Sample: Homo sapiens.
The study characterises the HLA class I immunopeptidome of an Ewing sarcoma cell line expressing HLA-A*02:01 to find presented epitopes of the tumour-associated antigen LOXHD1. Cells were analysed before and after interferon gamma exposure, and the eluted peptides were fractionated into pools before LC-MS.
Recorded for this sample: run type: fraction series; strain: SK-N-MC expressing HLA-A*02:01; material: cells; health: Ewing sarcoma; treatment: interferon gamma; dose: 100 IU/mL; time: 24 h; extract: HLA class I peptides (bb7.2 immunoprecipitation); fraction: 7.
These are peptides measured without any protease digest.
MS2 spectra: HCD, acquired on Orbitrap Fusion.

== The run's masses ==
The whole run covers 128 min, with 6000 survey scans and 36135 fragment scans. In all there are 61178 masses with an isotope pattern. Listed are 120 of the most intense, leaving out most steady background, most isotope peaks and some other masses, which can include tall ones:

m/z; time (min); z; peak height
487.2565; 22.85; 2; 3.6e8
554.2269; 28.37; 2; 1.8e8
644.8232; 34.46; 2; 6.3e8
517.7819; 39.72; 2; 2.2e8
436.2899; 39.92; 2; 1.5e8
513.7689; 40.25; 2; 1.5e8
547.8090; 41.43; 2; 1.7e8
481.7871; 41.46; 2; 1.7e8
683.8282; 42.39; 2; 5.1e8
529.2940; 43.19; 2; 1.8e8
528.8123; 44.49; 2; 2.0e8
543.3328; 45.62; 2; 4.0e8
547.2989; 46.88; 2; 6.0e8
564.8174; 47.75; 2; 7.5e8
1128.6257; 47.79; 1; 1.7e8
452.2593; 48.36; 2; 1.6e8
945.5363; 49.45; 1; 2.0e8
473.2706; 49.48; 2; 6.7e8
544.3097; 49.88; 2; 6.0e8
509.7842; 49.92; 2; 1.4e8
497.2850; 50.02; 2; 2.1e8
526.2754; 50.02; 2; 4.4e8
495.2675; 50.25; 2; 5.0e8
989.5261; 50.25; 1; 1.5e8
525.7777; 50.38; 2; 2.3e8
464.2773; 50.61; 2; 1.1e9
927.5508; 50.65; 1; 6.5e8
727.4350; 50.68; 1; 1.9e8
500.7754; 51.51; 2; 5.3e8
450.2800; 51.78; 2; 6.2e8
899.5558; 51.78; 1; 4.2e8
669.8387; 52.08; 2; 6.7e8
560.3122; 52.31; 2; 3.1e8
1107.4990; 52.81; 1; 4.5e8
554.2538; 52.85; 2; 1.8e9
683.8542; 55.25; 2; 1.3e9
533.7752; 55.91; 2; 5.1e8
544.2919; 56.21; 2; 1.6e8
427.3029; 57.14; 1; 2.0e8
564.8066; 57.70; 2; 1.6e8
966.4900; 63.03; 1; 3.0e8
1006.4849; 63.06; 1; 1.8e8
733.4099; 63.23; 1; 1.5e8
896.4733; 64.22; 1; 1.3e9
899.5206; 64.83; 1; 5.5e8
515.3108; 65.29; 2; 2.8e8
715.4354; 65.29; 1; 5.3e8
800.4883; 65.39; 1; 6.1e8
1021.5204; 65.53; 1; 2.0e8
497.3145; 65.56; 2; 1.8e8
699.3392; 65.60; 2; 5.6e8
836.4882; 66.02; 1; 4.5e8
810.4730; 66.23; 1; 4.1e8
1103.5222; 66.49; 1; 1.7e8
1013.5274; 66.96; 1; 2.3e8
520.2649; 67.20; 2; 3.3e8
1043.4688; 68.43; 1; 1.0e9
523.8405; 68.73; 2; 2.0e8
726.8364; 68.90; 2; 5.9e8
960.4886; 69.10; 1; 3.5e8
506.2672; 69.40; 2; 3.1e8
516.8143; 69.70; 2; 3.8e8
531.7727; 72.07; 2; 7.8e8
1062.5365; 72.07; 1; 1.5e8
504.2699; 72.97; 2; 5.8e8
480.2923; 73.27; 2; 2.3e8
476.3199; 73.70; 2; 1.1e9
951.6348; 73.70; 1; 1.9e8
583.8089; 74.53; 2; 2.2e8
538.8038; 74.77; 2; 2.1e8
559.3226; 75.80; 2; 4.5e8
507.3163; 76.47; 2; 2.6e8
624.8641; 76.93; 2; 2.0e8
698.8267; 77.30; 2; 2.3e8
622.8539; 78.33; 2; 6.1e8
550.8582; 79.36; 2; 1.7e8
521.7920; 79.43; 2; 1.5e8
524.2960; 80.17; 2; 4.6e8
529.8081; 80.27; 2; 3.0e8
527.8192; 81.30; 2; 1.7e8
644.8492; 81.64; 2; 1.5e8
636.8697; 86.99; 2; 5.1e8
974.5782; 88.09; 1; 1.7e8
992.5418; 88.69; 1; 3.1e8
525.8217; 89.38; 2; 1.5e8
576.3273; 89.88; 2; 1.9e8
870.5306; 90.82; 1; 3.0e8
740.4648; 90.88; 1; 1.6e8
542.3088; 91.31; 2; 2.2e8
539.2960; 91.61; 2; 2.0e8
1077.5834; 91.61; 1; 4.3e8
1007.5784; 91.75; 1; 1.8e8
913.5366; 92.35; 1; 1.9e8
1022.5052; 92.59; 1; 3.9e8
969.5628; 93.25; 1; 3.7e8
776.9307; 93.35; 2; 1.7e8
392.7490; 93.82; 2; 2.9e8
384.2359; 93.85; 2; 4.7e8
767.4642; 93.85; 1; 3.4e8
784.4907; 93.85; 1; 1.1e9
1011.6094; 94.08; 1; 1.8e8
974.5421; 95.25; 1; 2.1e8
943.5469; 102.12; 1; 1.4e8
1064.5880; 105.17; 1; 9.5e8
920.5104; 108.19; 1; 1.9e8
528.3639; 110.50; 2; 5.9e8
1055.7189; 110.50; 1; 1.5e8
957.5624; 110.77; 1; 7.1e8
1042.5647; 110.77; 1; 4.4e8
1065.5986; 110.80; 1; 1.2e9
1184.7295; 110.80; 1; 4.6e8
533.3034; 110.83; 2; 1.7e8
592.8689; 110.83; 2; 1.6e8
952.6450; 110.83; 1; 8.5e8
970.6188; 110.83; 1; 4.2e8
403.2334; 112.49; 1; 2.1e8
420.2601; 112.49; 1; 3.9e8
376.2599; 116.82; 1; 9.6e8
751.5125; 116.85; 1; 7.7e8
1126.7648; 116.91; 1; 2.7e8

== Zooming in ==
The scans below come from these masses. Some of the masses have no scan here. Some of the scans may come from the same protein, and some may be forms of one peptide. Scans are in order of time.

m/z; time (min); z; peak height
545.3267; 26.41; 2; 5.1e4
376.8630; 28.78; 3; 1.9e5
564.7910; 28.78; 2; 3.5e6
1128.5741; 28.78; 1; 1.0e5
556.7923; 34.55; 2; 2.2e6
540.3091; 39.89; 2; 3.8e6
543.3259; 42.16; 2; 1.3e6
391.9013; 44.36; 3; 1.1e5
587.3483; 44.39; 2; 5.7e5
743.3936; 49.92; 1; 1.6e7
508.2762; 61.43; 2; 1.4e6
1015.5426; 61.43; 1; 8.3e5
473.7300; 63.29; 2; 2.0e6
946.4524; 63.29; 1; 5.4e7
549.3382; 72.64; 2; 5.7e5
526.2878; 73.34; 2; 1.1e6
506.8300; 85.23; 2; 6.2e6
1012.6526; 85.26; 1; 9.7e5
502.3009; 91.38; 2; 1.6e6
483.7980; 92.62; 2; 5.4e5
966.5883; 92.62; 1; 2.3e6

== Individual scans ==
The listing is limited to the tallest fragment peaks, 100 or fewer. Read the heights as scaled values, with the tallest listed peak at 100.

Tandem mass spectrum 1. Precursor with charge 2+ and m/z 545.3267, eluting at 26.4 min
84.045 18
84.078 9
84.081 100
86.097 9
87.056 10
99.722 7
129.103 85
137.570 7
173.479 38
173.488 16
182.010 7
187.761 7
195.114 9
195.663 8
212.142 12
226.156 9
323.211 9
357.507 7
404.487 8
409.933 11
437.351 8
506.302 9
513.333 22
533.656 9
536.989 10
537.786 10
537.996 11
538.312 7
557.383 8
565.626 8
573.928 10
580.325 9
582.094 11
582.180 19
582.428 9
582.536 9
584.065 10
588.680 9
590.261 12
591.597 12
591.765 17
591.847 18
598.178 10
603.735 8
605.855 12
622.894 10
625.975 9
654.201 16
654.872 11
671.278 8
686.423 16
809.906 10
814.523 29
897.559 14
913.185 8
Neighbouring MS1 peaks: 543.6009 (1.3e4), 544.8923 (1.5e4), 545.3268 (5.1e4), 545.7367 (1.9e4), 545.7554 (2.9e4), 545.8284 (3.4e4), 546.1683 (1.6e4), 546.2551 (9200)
Suggested sequence: KM[+15.9949]KEAVRLV (90%)
Ion assignments:
mz,ion
84.045,immonium E-H2O
84.081,immonium K-NH3
86.097,immonium L/I
212.142,b2-CH4SO
557.383,y5
686.423,y6
814.523,y7

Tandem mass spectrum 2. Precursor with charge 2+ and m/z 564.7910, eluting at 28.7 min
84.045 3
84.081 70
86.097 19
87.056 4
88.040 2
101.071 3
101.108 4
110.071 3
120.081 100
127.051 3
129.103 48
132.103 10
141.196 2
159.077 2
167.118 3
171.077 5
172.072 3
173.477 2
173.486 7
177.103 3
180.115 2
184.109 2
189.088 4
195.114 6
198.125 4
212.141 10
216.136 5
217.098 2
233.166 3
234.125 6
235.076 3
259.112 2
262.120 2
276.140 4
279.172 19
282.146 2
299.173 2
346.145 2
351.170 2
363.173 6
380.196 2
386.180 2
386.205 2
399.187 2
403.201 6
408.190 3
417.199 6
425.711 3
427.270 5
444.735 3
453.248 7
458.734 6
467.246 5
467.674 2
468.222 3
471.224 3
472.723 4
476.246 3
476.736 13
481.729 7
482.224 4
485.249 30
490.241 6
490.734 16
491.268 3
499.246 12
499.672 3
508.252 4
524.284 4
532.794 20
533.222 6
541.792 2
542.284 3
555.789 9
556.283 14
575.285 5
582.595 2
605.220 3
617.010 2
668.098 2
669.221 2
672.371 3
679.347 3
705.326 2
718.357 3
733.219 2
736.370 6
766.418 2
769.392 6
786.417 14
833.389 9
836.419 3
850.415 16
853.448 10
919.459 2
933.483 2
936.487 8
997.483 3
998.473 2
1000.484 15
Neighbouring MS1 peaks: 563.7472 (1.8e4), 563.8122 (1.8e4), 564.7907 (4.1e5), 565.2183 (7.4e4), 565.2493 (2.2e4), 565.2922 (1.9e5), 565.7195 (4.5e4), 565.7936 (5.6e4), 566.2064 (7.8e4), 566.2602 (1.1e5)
Suggested sequence: KM[+15.9949]SKSTGNFL (99%)
Ion assignments:
mz,ion
84.081,immonium K-NH3
86.097,immonium L/I
87.056,immonium N
101.108,a1
120.081,immonium F
132.103,y1
159.077,int. TG
171.077,int. ST-H2O
172.072,int. GN
189.088,int. ST
198.125,int. SK-H2O
212.141,b2-CH4SO
216.136,int. SK
234.125,int. NF-CO
235.076,int. M[+15.9949]S
259.112,b2-NH3
262.120,int. NF
276.140,b2
279.172,y2
299.173,b3-CH4SO
346.145,b3-NH3
363.173,b3
417.199,b8-NH3++
425.711,b8++
427.270,b4-CH4SO
490.241,b9-H2O++
490.734,b9-NH3++
491.268,b4
499.246,b9++
532.794,p-CH4SO++
555.789,p-H2O++
556.283,p-NH3++
672.371,b7-CH4SO
679.347,b6
718.357,b7-H2O
736.370,b7
766.418,y7
786.417,b8-CH4SO
833.389,b8-NH3
836.419,y8-NH3
850.415,b8
853.448,y8
933.483,b9-CH4SO
936.487,y9-CH4SO
997.483,b9
1000.484,y9

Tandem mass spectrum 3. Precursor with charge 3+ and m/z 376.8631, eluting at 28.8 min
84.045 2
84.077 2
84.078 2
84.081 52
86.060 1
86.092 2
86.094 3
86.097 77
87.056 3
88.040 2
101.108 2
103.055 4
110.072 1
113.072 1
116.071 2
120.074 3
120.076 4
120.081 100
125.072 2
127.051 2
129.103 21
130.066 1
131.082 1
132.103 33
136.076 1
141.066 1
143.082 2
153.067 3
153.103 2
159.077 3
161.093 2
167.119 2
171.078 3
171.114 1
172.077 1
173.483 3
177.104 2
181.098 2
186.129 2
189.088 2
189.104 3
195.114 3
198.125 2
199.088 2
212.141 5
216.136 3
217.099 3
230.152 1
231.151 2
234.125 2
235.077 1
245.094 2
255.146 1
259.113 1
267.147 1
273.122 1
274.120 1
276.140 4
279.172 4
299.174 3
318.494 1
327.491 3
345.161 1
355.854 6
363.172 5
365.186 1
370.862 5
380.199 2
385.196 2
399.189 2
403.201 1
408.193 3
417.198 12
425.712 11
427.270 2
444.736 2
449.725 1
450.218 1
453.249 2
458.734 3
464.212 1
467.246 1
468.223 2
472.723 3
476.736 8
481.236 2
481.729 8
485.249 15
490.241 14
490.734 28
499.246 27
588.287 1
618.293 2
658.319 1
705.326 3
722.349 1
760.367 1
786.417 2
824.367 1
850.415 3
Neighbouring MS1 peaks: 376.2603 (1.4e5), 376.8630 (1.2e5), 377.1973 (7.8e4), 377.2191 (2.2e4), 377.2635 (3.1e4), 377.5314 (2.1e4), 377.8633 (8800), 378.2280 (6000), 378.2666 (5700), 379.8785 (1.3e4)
Same neutral mass as scan 2, in a different charge state and at about the same time. The peaks in common include scan 2's b2, b3, b8, b8++, b9++, y1 and y2.
Suggested sequence: KM[+15.9949]SKSTGNFL (90%)
Ion assignments:
mz,ion
84.081,immonium K-NH3
86.097,immonium L/I
87.056,immonium N
101.108,a1
120.081,immonium F
131.082,int. TG-CO
132.103,y1
141.066,int. TG-H2O
159.077,int. TG
161.093,int. ST-CO
171.078,int. ST-H2O
189.088,int. ST
198.125,int. SK-H2O
212.141,b2-CH4SO
216.136,int. SK
235.077,int. M[+15.9949]S
259.113,b2-NH3
273.122,int. TGN
276.140,b2
279.172,y2
299.174,b3-CH4SO
345.161,b3-H2O
363.172,b3
370.862,p-H2O+++
417.198,b8-NH3++
425.712,b8++
427.270,b4-CH4SO
490.241,b9-H2O++
490.734,b9-NH3++
499.246,b9++
786.417,b8-CH4SO
850.415,b8

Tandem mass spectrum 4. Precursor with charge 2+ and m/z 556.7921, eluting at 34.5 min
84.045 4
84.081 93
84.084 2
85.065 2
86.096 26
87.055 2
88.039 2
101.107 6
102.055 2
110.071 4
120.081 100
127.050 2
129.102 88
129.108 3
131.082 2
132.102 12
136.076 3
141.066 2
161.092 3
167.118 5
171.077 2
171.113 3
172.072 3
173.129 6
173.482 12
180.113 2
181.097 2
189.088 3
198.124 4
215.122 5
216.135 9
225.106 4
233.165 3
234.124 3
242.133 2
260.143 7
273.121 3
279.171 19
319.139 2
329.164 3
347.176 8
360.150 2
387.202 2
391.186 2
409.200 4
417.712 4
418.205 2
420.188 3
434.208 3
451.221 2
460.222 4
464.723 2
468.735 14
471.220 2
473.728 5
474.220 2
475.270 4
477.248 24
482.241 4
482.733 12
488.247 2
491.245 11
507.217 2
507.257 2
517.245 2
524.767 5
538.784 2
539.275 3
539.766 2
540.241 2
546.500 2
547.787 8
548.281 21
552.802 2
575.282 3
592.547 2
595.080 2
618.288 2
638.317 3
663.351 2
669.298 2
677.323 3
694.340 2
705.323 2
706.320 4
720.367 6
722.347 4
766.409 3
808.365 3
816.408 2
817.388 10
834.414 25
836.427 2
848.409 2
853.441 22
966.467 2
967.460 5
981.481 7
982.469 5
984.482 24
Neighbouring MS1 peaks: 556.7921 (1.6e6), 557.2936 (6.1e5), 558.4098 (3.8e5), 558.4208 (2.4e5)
Compared with scan 2, this peptide measures about 16.00 Da lighter. Shared peaks include that scan's y1, y2, y7 and y8. Moved by the same mass: scan 2's b2 to 260.143, b3 to 347.176, b4 to 475.270, b6 to 663.351, b7 to 720.367.
Suggested sequence: KMSKSTGNFL (99%)
Ion assignments:
mz,ion
84.081,immonium K-NH3
86.096,immonium L/I
87.055,immonium N
101.107,a1
120.081,immonium F
132.102,y1
161.092,int. ST-CO
171.077,int. ST-H2O
172.072,int. GN
189.088,int. ST
198.124,int. SK-H2O
216.135,int. SK
242.133,b2-H2O
260.143,b2
273.121,int. TGN
279.171,y2
319.139,int. GNF
329.164,b3-H2O
347.176,b3
360.150,int. STGN
409.200,b8-NH3++
417.712,b8++
420.188,int. TGNF
434.208,int. MSKS
475.270,b4
482.241,b9-H2O++
482.733,b9-NH3++
491.245,b9++
547.787,p-H2O++
548.281,p-NH3++
638.317,y6
663.351,b6
720.367,b7
766.409,y7
816.408,b8-H2O
817.388,b8-NH3
834.414,b8
853.441,y8
966.467,y9-H2O
967.460,y9-NH3
981.481,b9
984.482,y9

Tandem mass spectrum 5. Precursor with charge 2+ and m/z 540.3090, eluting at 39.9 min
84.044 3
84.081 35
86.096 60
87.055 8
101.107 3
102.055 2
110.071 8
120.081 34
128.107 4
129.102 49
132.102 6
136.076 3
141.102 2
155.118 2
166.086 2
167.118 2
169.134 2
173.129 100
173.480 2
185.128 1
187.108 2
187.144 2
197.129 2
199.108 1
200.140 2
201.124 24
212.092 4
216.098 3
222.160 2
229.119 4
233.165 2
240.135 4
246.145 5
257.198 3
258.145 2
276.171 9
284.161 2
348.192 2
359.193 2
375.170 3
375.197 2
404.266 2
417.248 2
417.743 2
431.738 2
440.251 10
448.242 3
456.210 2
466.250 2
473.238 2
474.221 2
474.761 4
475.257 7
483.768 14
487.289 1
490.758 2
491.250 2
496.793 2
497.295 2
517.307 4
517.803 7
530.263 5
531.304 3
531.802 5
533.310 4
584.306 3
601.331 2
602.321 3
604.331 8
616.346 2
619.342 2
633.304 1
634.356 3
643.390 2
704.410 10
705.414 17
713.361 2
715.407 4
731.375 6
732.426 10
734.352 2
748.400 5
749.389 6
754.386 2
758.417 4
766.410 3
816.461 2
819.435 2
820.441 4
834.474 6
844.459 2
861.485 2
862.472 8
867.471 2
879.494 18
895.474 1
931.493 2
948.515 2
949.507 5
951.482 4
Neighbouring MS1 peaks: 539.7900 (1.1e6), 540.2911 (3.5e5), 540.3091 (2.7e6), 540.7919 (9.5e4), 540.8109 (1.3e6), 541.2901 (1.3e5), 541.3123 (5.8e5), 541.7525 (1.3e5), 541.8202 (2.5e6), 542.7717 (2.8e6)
Suggested sequence: SLFKKETNI (99%)
Ion assignments:
mz,ion
84.044,immonium E-H2O
84.081,immonium K-NH3
86.096,immonium L/I
87.055,immonium N
101.107,immonium K
102.055,immonium E
120.081,immonium F
132.102,y1
173.129,a2
201.124,b2
216.098,int. TN
229.119,y2-NH3
240.135,int. KE-H2O
246.145,y2
257.198,int. KK
258.145,int. KE
276.171,int. FK
348.192,b3
359.193,int. KET
404.266,int. FKK
417.743,b7++
431.738,y7-NH3++
440.251,y7++
466.250,b8-NH3++
473.238,int. KETN
474.761,b8++
487.289,int. KKET
496.793,y8++
497.295,y8++ M+1
531.304,p-H2O++
531.802,p-NH3++
533.310,int. FKKE
604.331,y5
732.426,y6
816.461,b7-H2O
834.474,b7
861.485,y7-H2O
862.472,y7-NH3
879.494,y7
931.493,b8-NH3
948.515,b8

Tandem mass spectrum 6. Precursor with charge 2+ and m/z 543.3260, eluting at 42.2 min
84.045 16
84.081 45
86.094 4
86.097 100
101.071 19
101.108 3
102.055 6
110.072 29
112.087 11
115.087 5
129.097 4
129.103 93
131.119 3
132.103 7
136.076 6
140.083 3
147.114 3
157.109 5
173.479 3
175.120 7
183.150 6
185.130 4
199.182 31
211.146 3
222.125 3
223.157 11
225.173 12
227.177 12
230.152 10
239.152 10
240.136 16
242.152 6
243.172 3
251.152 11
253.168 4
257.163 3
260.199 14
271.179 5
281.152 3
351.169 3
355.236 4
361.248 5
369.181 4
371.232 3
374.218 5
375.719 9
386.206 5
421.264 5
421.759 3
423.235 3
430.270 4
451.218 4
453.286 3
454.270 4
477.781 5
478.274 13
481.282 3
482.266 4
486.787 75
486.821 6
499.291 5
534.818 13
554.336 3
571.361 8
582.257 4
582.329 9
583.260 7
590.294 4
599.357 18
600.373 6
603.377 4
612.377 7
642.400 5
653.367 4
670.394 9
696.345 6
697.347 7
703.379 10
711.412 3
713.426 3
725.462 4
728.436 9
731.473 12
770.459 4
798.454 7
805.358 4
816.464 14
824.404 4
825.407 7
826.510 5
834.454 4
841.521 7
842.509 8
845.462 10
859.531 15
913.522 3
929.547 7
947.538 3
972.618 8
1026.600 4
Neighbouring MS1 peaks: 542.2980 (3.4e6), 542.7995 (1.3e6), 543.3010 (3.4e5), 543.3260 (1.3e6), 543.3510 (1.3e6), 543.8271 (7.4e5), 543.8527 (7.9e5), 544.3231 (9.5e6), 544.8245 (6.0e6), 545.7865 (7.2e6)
Suggested sequence: no reliable match

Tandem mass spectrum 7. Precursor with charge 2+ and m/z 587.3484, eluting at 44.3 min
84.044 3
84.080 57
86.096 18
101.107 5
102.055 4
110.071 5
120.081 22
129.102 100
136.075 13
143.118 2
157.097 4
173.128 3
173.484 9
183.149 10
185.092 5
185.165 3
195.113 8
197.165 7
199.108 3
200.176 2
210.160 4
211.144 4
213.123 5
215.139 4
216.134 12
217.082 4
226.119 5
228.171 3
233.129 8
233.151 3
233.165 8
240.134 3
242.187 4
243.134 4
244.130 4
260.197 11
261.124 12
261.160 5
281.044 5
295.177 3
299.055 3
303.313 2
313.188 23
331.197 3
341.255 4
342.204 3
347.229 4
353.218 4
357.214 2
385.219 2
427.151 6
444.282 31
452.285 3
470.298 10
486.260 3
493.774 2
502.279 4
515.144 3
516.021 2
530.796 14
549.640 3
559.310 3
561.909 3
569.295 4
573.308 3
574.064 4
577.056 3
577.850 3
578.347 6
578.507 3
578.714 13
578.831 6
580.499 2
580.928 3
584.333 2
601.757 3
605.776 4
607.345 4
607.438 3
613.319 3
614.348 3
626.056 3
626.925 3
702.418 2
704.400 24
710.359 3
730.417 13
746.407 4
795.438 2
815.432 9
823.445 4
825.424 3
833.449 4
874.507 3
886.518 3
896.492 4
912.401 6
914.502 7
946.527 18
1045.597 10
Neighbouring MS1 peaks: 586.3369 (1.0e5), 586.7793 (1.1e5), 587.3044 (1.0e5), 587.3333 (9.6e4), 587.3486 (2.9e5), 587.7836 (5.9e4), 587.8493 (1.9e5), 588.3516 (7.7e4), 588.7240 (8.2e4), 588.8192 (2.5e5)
Suggested sequence: KVLEPYPSKL (99%)
Ion assignments:
mz,ion
84.044,immonium E-H2O
84.080,immonium K-NH3
86.096,immonium L/I
101.107,a1
102.055,immonium E
136.075,immonium Y
200.176,a2
210.160,b2-H2O
211.144,b2-NH3
228.171,b2
242.187,y2-H2O
260.197,y2
295.177,int. PSK-H2O
313.188,int. PSK
341.255,b3
342.204,int. VLE
347.229,y3
444.282,y4
452.285,b4-H2O
470.298,b4
573.308,int. PYPSK
578.347,p-H2O++
578.831,p-NH3++
607.345,y5
702.418,a6
704.400,y6
730.417,b6
815.432,y7-H2O
833.449,y7
896.492,b8-H2O
914.502,b8
946.527,y8
1045.597,y9

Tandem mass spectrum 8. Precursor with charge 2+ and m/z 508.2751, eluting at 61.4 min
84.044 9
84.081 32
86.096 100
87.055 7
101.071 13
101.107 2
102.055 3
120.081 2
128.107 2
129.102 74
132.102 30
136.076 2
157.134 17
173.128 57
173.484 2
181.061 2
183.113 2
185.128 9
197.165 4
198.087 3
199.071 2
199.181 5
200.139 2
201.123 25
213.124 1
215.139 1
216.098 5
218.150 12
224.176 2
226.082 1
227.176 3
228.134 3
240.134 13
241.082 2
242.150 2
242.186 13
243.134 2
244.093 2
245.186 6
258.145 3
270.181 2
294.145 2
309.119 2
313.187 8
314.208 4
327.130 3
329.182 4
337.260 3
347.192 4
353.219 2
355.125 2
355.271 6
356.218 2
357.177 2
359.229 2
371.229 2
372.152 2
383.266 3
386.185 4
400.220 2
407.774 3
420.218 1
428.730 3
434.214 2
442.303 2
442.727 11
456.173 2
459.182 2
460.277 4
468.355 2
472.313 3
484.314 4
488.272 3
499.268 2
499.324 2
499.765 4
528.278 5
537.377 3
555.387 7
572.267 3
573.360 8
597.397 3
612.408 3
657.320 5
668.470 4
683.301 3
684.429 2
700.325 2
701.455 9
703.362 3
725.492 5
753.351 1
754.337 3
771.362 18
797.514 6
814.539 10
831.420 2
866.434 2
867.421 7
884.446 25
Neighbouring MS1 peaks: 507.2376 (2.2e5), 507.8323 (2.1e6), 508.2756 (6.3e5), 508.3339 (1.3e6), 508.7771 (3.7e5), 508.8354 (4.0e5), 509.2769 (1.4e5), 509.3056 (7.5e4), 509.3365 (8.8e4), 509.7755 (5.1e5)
Suggested sequence: ALQSQENLI (99%)
Ion assignments:
mz,ion
84.044,immonium E-H2O
86.096,immonium L/I
87.055,immonium N
101.071,immonium Q
102.055,immonium E
132.102,y1
157.134,a2
185.128,b2
227.176,y2-H2O
245.186,y2
313.187,b3
329.182,int. LQS
357.177,int. ENL
359.229,y3
372.152,int. QEN
400.220,b4
459.182,int. SQEN
488.272,y4
499.268,p-H2O++
499.765,p-NH3++
528.278,b5
657.320,b6
703.362,y6
753.351,b7-H2O
754.337,b7-NH3
771.362,b7
831.420,y7
866.434,b8-H2O
867.421,b8-NH3
884.446,b8
Likely interfering peptide: SLLKIIEKA, 2+, precursor 507.83. Ions: b2 201.123, y2 218.150, b3 314.208, y3 347.192, b4 442.303, y4 460.277, b5 555.387, y5 573.360, b6 668.470, y6 701.455, b7 797.514, y7 814.539

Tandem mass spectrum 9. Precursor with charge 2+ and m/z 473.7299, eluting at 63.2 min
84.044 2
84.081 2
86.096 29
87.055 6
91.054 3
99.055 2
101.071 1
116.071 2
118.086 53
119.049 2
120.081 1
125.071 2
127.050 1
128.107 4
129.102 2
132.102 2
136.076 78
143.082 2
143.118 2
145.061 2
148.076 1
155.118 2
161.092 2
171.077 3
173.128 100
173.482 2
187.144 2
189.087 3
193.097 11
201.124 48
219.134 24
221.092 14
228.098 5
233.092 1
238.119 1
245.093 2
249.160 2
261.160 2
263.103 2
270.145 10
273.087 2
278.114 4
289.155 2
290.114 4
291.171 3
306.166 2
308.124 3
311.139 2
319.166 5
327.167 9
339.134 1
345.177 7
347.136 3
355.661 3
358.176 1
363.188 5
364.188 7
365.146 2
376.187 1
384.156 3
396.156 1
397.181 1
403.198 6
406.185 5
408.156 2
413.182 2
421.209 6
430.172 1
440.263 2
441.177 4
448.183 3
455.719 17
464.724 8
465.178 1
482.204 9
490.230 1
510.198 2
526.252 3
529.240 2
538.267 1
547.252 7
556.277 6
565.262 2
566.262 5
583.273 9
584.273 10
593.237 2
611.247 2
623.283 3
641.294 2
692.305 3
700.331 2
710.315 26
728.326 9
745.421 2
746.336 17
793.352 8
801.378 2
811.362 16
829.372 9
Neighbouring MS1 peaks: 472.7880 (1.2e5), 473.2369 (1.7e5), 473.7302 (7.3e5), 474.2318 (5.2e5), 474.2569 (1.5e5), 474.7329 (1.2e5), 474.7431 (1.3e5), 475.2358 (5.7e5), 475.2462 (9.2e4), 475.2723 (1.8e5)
Suggested sequence: SLYGYGSTV (99%)
Ion assignments:
mz,ion
86.096,immonium L/I
118.086,y1
127.050,int. GS-H2O
136.076,immonium Y
145.061,int. GS
161.092,int. ST-CO
171.077,int. ST-H2O
173.128,a2
189.087,int. ST
193.097,int. YG-CO
201.124,b2
219.134,y2
221.092,int. YG
278.114,int. GYG
290.114,int. YGS-H2O
306.166,y3
308.124,int. YGS
345.177,y4-H2O
363.188,y4
364.188,b3
365.146,int. GYGS
384.156,int. YGY
403.198,b4-H2O
421.209,b4
441.177,int. YGYG
464.724,p-H2O++
526.252,y5
556.277,a5
565.262,y6-H2O
566.262,b5-H2O
583.273,y6
584.273,b5
623.283,b6-H2O
641.294,b6
700.331,a7
710.315,b7-H2O
728.326,b7
746.336,y7
801.378,a8
811.362,b8-H2O
829.372,b8

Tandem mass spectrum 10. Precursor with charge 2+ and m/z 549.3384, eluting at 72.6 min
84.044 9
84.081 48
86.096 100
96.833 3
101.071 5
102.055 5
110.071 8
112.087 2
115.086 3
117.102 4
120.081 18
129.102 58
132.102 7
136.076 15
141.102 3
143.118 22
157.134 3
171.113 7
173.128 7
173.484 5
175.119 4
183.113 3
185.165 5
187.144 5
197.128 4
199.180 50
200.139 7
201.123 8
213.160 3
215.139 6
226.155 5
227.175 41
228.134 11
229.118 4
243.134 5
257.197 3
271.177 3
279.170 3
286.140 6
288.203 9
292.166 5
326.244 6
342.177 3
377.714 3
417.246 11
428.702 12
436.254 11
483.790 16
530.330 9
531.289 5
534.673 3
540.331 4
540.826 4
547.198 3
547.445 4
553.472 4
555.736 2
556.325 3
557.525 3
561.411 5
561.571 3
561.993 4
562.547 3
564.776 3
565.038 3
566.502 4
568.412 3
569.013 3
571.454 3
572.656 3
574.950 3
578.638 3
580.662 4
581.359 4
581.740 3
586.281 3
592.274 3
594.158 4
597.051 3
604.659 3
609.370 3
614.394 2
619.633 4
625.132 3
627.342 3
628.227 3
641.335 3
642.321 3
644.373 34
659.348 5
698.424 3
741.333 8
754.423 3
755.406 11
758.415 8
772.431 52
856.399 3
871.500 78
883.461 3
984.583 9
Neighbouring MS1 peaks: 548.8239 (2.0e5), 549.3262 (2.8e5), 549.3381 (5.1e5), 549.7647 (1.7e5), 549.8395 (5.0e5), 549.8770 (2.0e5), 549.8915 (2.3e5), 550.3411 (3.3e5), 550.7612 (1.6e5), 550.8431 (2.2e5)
Suggested sequence: LLVQNLERL (99%)
Ion assignments:
mz,ion
84.044,immonium E-H2O
86.096,immonium L/I
101.071,immonium Q
102.055,immonium E
112.087,immonium R-NH3
132.102,y1
185.165,int. LV-CO
199.180,a2
200.139,int. VQ-CO
213.160,int. LV
215.139,int. LE-CO
227.175,b2
228.134,int. VQ
243.134,int. LE
271.177,y2-NH3
288.203,y2
326.244,b3
342.177,int. VQN
377.714,y6-H2O++
417.246,y3
436.254,y7++
483.790,b8++
530.330,y4
540.331,p-H2O++
540.826,p-NH3++
627.342,y5-NH3
644.373,y5
754.423,y6-H2O
755.406,y6-NH3
772.431,y6
871.500,y7
984.583,y8

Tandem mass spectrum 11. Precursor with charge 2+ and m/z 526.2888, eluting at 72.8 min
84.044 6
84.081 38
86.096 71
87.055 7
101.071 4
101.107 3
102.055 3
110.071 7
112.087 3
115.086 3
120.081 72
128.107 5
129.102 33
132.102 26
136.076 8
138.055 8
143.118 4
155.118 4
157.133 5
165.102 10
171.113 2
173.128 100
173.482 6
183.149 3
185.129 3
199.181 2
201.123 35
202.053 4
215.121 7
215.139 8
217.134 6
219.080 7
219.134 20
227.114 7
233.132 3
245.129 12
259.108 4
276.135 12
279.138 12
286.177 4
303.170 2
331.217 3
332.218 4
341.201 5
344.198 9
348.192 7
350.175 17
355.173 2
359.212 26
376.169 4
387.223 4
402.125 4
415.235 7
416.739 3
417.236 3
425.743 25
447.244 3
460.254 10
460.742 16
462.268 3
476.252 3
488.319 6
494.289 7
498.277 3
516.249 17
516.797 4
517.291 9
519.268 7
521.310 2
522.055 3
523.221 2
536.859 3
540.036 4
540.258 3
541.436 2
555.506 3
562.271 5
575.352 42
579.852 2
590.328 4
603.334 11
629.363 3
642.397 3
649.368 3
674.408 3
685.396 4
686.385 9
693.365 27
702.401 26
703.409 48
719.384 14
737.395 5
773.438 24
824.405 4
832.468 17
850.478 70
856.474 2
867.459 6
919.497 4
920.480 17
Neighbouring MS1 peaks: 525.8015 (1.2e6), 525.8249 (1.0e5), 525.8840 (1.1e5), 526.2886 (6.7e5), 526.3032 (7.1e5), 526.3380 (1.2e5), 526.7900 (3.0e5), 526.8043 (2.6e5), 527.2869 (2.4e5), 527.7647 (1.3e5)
Suggested sequence: KVMPFVAM[+15.9949]I (99%)
Ion assignments:
mz,ion
84.081,immonium K-NH3
86.096,immonium L/I
101.107,a1
120.081,immonium F
132.102,y1
215.139,y2-CH4SO
279.138,y2
286.177,y3-CH4SO
331.217,a3
341.201,b3-H2O
344.198,int. PFV
350.175,y3
359.212,b3
376.169,int. MPF
387.223,b7++
415.235,int. PFVA
460.742,b8++
494.289,p-CH4SO++
562.271,int. PFVAM[+15.9949]
603.334,b5
629.363,y6-CH4SO
674.408,a6
693.365,y6
702.401,b6
773.438,b7
824.405,y7
856.474,b8-CH4SO
920.480,b8
Likely interfering peptide: SLFQSRISL, 2+, precursor 525.80. Ions: b2 201.123, y2 219.134, y3 332.218, b3 348.192, b4 476.252, y4 488.319, y5 575.352, y6 703.409, b6 719.384, b7 832.468, y7 850.478, b8 919.497

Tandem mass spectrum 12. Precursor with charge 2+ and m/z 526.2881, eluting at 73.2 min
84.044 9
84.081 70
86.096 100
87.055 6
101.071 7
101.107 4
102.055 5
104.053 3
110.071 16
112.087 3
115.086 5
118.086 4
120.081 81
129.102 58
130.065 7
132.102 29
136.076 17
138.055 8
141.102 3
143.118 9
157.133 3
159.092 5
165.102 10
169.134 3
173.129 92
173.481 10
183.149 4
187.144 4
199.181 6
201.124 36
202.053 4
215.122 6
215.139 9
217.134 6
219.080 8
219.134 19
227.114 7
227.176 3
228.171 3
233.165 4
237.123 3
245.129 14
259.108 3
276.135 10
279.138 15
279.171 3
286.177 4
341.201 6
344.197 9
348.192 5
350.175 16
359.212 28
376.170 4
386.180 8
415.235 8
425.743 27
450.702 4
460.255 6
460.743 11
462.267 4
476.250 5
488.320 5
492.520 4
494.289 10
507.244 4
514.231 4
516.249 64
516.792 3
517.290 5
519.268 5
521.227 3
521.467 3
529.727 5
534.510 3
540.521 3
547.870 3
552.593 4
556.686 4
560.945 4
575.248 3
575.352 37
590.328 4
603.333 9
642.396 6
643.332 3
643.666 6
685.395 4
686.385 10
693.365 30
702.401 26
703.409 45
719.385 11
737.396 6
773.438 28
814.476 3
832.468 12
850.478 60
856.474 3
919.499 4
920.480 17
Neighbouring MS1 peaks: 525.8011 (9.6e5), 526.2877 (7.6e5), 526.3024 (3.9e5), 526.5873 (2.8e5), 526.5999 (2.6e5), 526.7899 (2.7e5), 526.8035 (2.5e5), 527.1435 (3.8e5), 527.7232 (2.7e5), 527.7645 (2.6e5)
The same precursor as scan 11 and at about the same time. The peaks in common include scan 11's b6, b7, b8, b8++, y1, y2, y3 and y6.
Suggested sequence: KVMPFVAM[+15.9949]I (99%)
Ion assignments:
mz,ion
84.081,immonium K-NH3
86.096,immonium L/I
101.107,a1
104.053,immonium M
120.081,immonium F
132.102,y1
215.139,y2-CH4SO
228.171,b2
279.138,y2
286.177,y3-CH4SO
341.201,b3-H2O
344.197,int. PFV
350.175,y3
359.212,b3
376.170,int. MPF
415.235,int. PFVA
460.743,b8++
494.289,p-CH4SO++
603.333,b5
693.365,y6
702.401,b6
773.438,b7
856.474,b8-CH4SO
920.480,b8
Likely interfering peptide: SLFQSRISL, 2+, precursor 525.80. Ions: b2 201.124, y2 219.134, b3 348.192, b4 476.250, y4 488.320, y5 575.352, y6 703.409, b6 719.385, b7 832.468, y7 850.478, b8 919.499

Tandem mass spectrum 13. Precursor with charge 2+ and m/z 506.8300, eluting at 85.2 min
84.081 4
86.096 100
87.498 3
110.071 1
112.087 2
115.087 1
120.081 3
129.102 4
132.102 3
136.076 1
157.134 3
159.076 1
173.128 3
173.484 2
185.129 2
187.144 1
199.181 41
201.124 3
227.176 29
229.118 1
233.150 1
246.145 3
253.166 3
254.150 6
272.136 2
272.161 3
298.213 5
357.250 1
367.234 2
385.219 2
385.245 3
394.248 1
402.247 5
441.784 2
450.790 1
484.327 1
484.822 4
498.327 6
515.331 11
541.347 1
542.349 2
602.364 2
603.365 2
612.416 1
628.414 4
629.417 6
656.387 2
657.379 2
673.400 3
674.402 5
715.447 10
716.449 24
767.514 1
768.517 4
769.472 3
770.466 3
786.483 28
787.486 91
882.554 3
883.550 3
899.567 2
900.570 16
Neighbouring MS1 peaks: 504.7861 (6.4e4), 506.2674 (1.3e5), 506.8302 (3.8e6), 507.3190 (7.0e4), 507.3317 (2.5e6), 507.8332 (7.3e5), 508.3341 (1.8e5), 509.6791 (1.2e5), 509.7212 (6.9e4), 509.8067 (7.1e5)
Suggested sequence: ILASLLRNL (99%)
Ion assignments:
mz,ion
86.096,immonium L/I
112.087,immonium R-NH3
132.102,y1
157.134,int. LA-CO
159.076,int. AS
173.128,int. SL-CO
185.129,int. LA
199.181,a2
201.124,int. SL
227.176,b2
229.118,y2-NH3
246.145,y2
254.150,int. LAS-H2O
272.161,int. LAS
298.213,b3
357.250,a4
367.234,b4-H2O
385.219,y3-NH3
385.245,b4
402.247,y3
498.327,b5
515.331,y4
628.414,y5
715.447,y6
767.514,b7
786.483,y7
899.567,y8

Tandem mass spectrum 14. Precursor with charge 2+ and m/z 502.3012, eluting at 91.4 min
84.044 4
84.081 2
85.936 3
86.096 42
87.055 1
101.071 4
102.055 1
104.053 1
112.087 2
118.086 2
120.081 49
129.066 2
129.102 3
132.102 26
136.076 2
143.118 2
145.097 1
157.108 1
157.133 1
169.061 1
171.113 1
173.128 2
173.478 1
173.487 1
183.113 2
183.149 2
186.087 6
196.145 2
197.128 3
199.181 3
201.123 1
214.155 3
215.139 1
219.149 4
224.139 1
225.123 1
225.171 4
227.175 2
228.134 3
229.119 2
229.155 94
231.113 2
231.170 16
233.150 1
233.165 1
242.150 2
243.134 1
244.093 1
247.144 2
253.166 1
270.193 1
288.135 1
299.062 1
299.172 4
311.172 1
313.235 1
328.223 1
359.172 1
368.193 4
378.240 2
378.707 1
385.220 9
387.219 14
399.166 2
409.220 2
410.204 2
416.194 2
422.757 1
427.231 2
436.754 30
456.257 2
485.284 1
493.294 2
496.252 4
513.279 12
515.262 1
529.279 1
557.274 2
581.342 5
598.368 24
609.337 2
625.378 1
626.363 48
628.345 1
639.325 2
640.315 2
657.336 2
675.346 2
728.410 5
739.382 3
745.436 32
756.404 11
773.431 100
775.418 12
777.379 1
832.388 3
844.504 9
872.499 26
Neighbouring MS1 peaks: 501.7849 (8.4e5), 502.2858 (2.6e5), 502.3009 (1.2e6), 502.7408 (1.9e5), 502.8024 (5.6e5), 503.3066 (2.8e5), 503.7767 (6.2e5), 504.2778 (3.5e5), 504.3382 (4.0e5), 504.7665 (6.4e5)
Suggested sequence: RLDAGLFVL (99%)
Ion assignments:
mz,ion
86.096,immonium L/I
101.071,int. AG-CO
112.087,immonium R-NH3
120.081,immonium F
129.066,int. AG
132.102,y1
143.118,int. GL-CO
171.113,int. GL
201.123,int. LD-CO
219.149,int. FV-CO
229.119,int. LD
231.170,y2
242.150,int. AGL
244.093,int. DAG
247.144,int. FV
253.166,b2-NH3
270.193,b2
368.193,b3-NH3
378.240,y3
378.707,b7-NH3++
385.220,b3
387.219,b7++
436.754,b8++
456.257,b4
485.284,a5
493.294,p-H2O++
496.252,b5-NH3
513.279,b5
598.368,a6
609.337,b6-NH3
626.363,b6
745.436,a7
756.404,b7-NH3
773.431,b7
844.504,a8
872.499,b8

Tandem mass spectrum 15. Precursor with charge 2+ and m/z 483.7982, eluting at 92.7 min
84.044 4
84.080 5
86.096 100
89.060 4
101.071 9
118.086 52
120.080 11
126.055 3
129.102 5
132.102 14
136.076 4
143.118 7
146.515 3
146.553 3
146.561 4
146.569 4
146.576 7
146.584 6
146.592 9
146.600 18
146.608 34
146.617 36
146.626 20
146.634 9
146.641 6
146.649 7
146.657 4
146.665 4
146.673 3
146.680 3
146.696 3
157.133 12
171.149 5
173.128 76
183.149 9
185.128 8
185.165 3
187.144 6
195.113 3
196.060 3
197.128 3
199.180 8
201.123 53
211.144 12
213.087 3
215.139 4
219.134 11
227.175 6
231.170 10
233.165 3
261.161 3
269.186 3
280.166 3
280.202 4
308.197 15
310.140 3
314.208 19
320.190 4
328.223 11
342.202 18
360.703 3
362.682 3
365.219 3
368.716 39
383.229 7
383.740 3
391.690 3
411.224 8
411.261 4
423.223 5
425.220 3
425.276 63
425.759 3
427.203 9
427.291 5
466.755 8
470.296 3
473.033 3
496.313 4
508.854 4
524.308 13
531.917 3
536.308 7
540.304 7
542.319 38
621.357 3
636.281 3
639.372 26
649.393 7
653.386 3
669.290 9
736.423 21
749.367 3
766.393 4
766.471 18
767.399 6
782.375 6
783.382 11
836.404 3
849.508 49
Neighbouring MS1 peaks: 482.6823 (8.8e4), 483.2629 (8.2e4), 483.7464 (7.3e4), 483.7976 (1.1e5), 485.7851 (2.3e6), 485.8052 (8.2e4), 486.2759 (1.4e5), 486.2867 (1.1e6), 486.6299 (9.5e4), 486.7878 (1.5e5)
Suggested sequence: TVILDPPLV (99%)
Ion assignments:
mz,ion
86.096,immonium L/I
118.086,y1
173.128,a2
183.149,int. PL-CO
195.113,int. PP
199.180,int. IL-CO
201.123,b2
211.144,int. PL
213.087,int. DP
227.175,int. IL
231.170,y2
308.197,int. PPL
310.140,int. DPP
314.208,b3
328.223,y3
342.202,int. ILD
423.223,int. LDPP
425.276,y4
427.291,b4
524.308,b5-H2O
540.304,y5
542.319,b5
621.357,b6-H2O
639.372,b6
653.386,y6
736.423,b7
766.471,y7
849.508,b8

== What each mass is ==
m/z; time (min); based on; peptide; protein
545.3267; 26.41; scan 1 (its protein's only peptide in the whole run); KM[+15.9949]KEAVRLV; UTP18 (rests on one peptide)
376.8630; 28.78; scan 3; KM[+15.9949]SKSTGNFL; LARS1
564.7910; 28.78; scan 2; KM[+15.9949]SKSTGNFL; LARS1
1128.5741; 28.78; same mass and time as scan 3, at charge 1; KM[+15.9949]SKSTGNFL; LARS1
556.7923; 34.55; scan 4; KMSKSTGNFL; LARS1
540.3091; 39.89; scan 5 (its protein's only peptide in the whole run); SLFKKETNI; EEFSEC (rests on one peptide)
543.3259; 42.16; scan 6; unlabelled; -
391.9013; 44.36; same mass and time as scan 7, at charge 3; KVLEPYPSKL; LARS1
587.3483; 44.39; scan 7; KVLEPYPSKL; LARS1
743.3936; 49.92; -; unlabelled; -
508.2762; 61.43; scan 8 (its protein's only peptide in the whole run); ALQSQENLI; CEP63 (rests on one peptide)
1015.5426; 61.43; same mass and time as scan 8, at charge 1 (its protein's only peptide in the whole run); ALQSQENLI; CEP63 (rests on one peptide)
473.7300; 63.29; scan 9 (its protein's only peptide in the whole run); SLYGYGSTV; MIER1 (rests on one peptide)
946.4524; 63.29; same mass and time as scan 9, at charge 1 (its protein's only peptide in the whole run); SLYGYGSTV; MIER1 (rests on one peptide)
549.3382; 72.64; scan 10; LLVQNLERL; CTNNBL1
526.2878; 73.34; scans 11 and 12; KVMPFVAM[+15.9949]I; LARS1
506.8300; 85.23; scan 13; ILASLLRNL; CTNNBL1
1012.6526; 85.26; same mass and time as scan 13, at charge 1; ILASLLRNL; CTNNBL1
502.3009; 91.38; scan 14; RLDAGLFVL; CTNNBL1
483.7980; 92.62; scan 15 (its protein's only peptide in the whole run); TVILDPPLV; CLSTN2 (rests on one peptide)
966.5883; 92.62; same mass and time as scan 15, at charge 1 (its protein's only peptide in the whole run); TVILDPPLV; CLSTN2 (rests on one peptide)

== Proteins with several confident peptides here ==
- Scans 2, 3, 4, 7, 11 and 12: 3 peptides of Leucine--tRNA ligase, cytoplasmic (LARS1, Q9P2J5). These scans cover residues 270-279, 716-725 and 988-996 of its 1176 residues.
- Scans 10, 13 and 14: 3 peptides of Beta-catenin-like protein 1 (CTNNBL1, Q8WYA6). These scans cover residues 196-204, 410-418 and 485-493 of its 563 residues.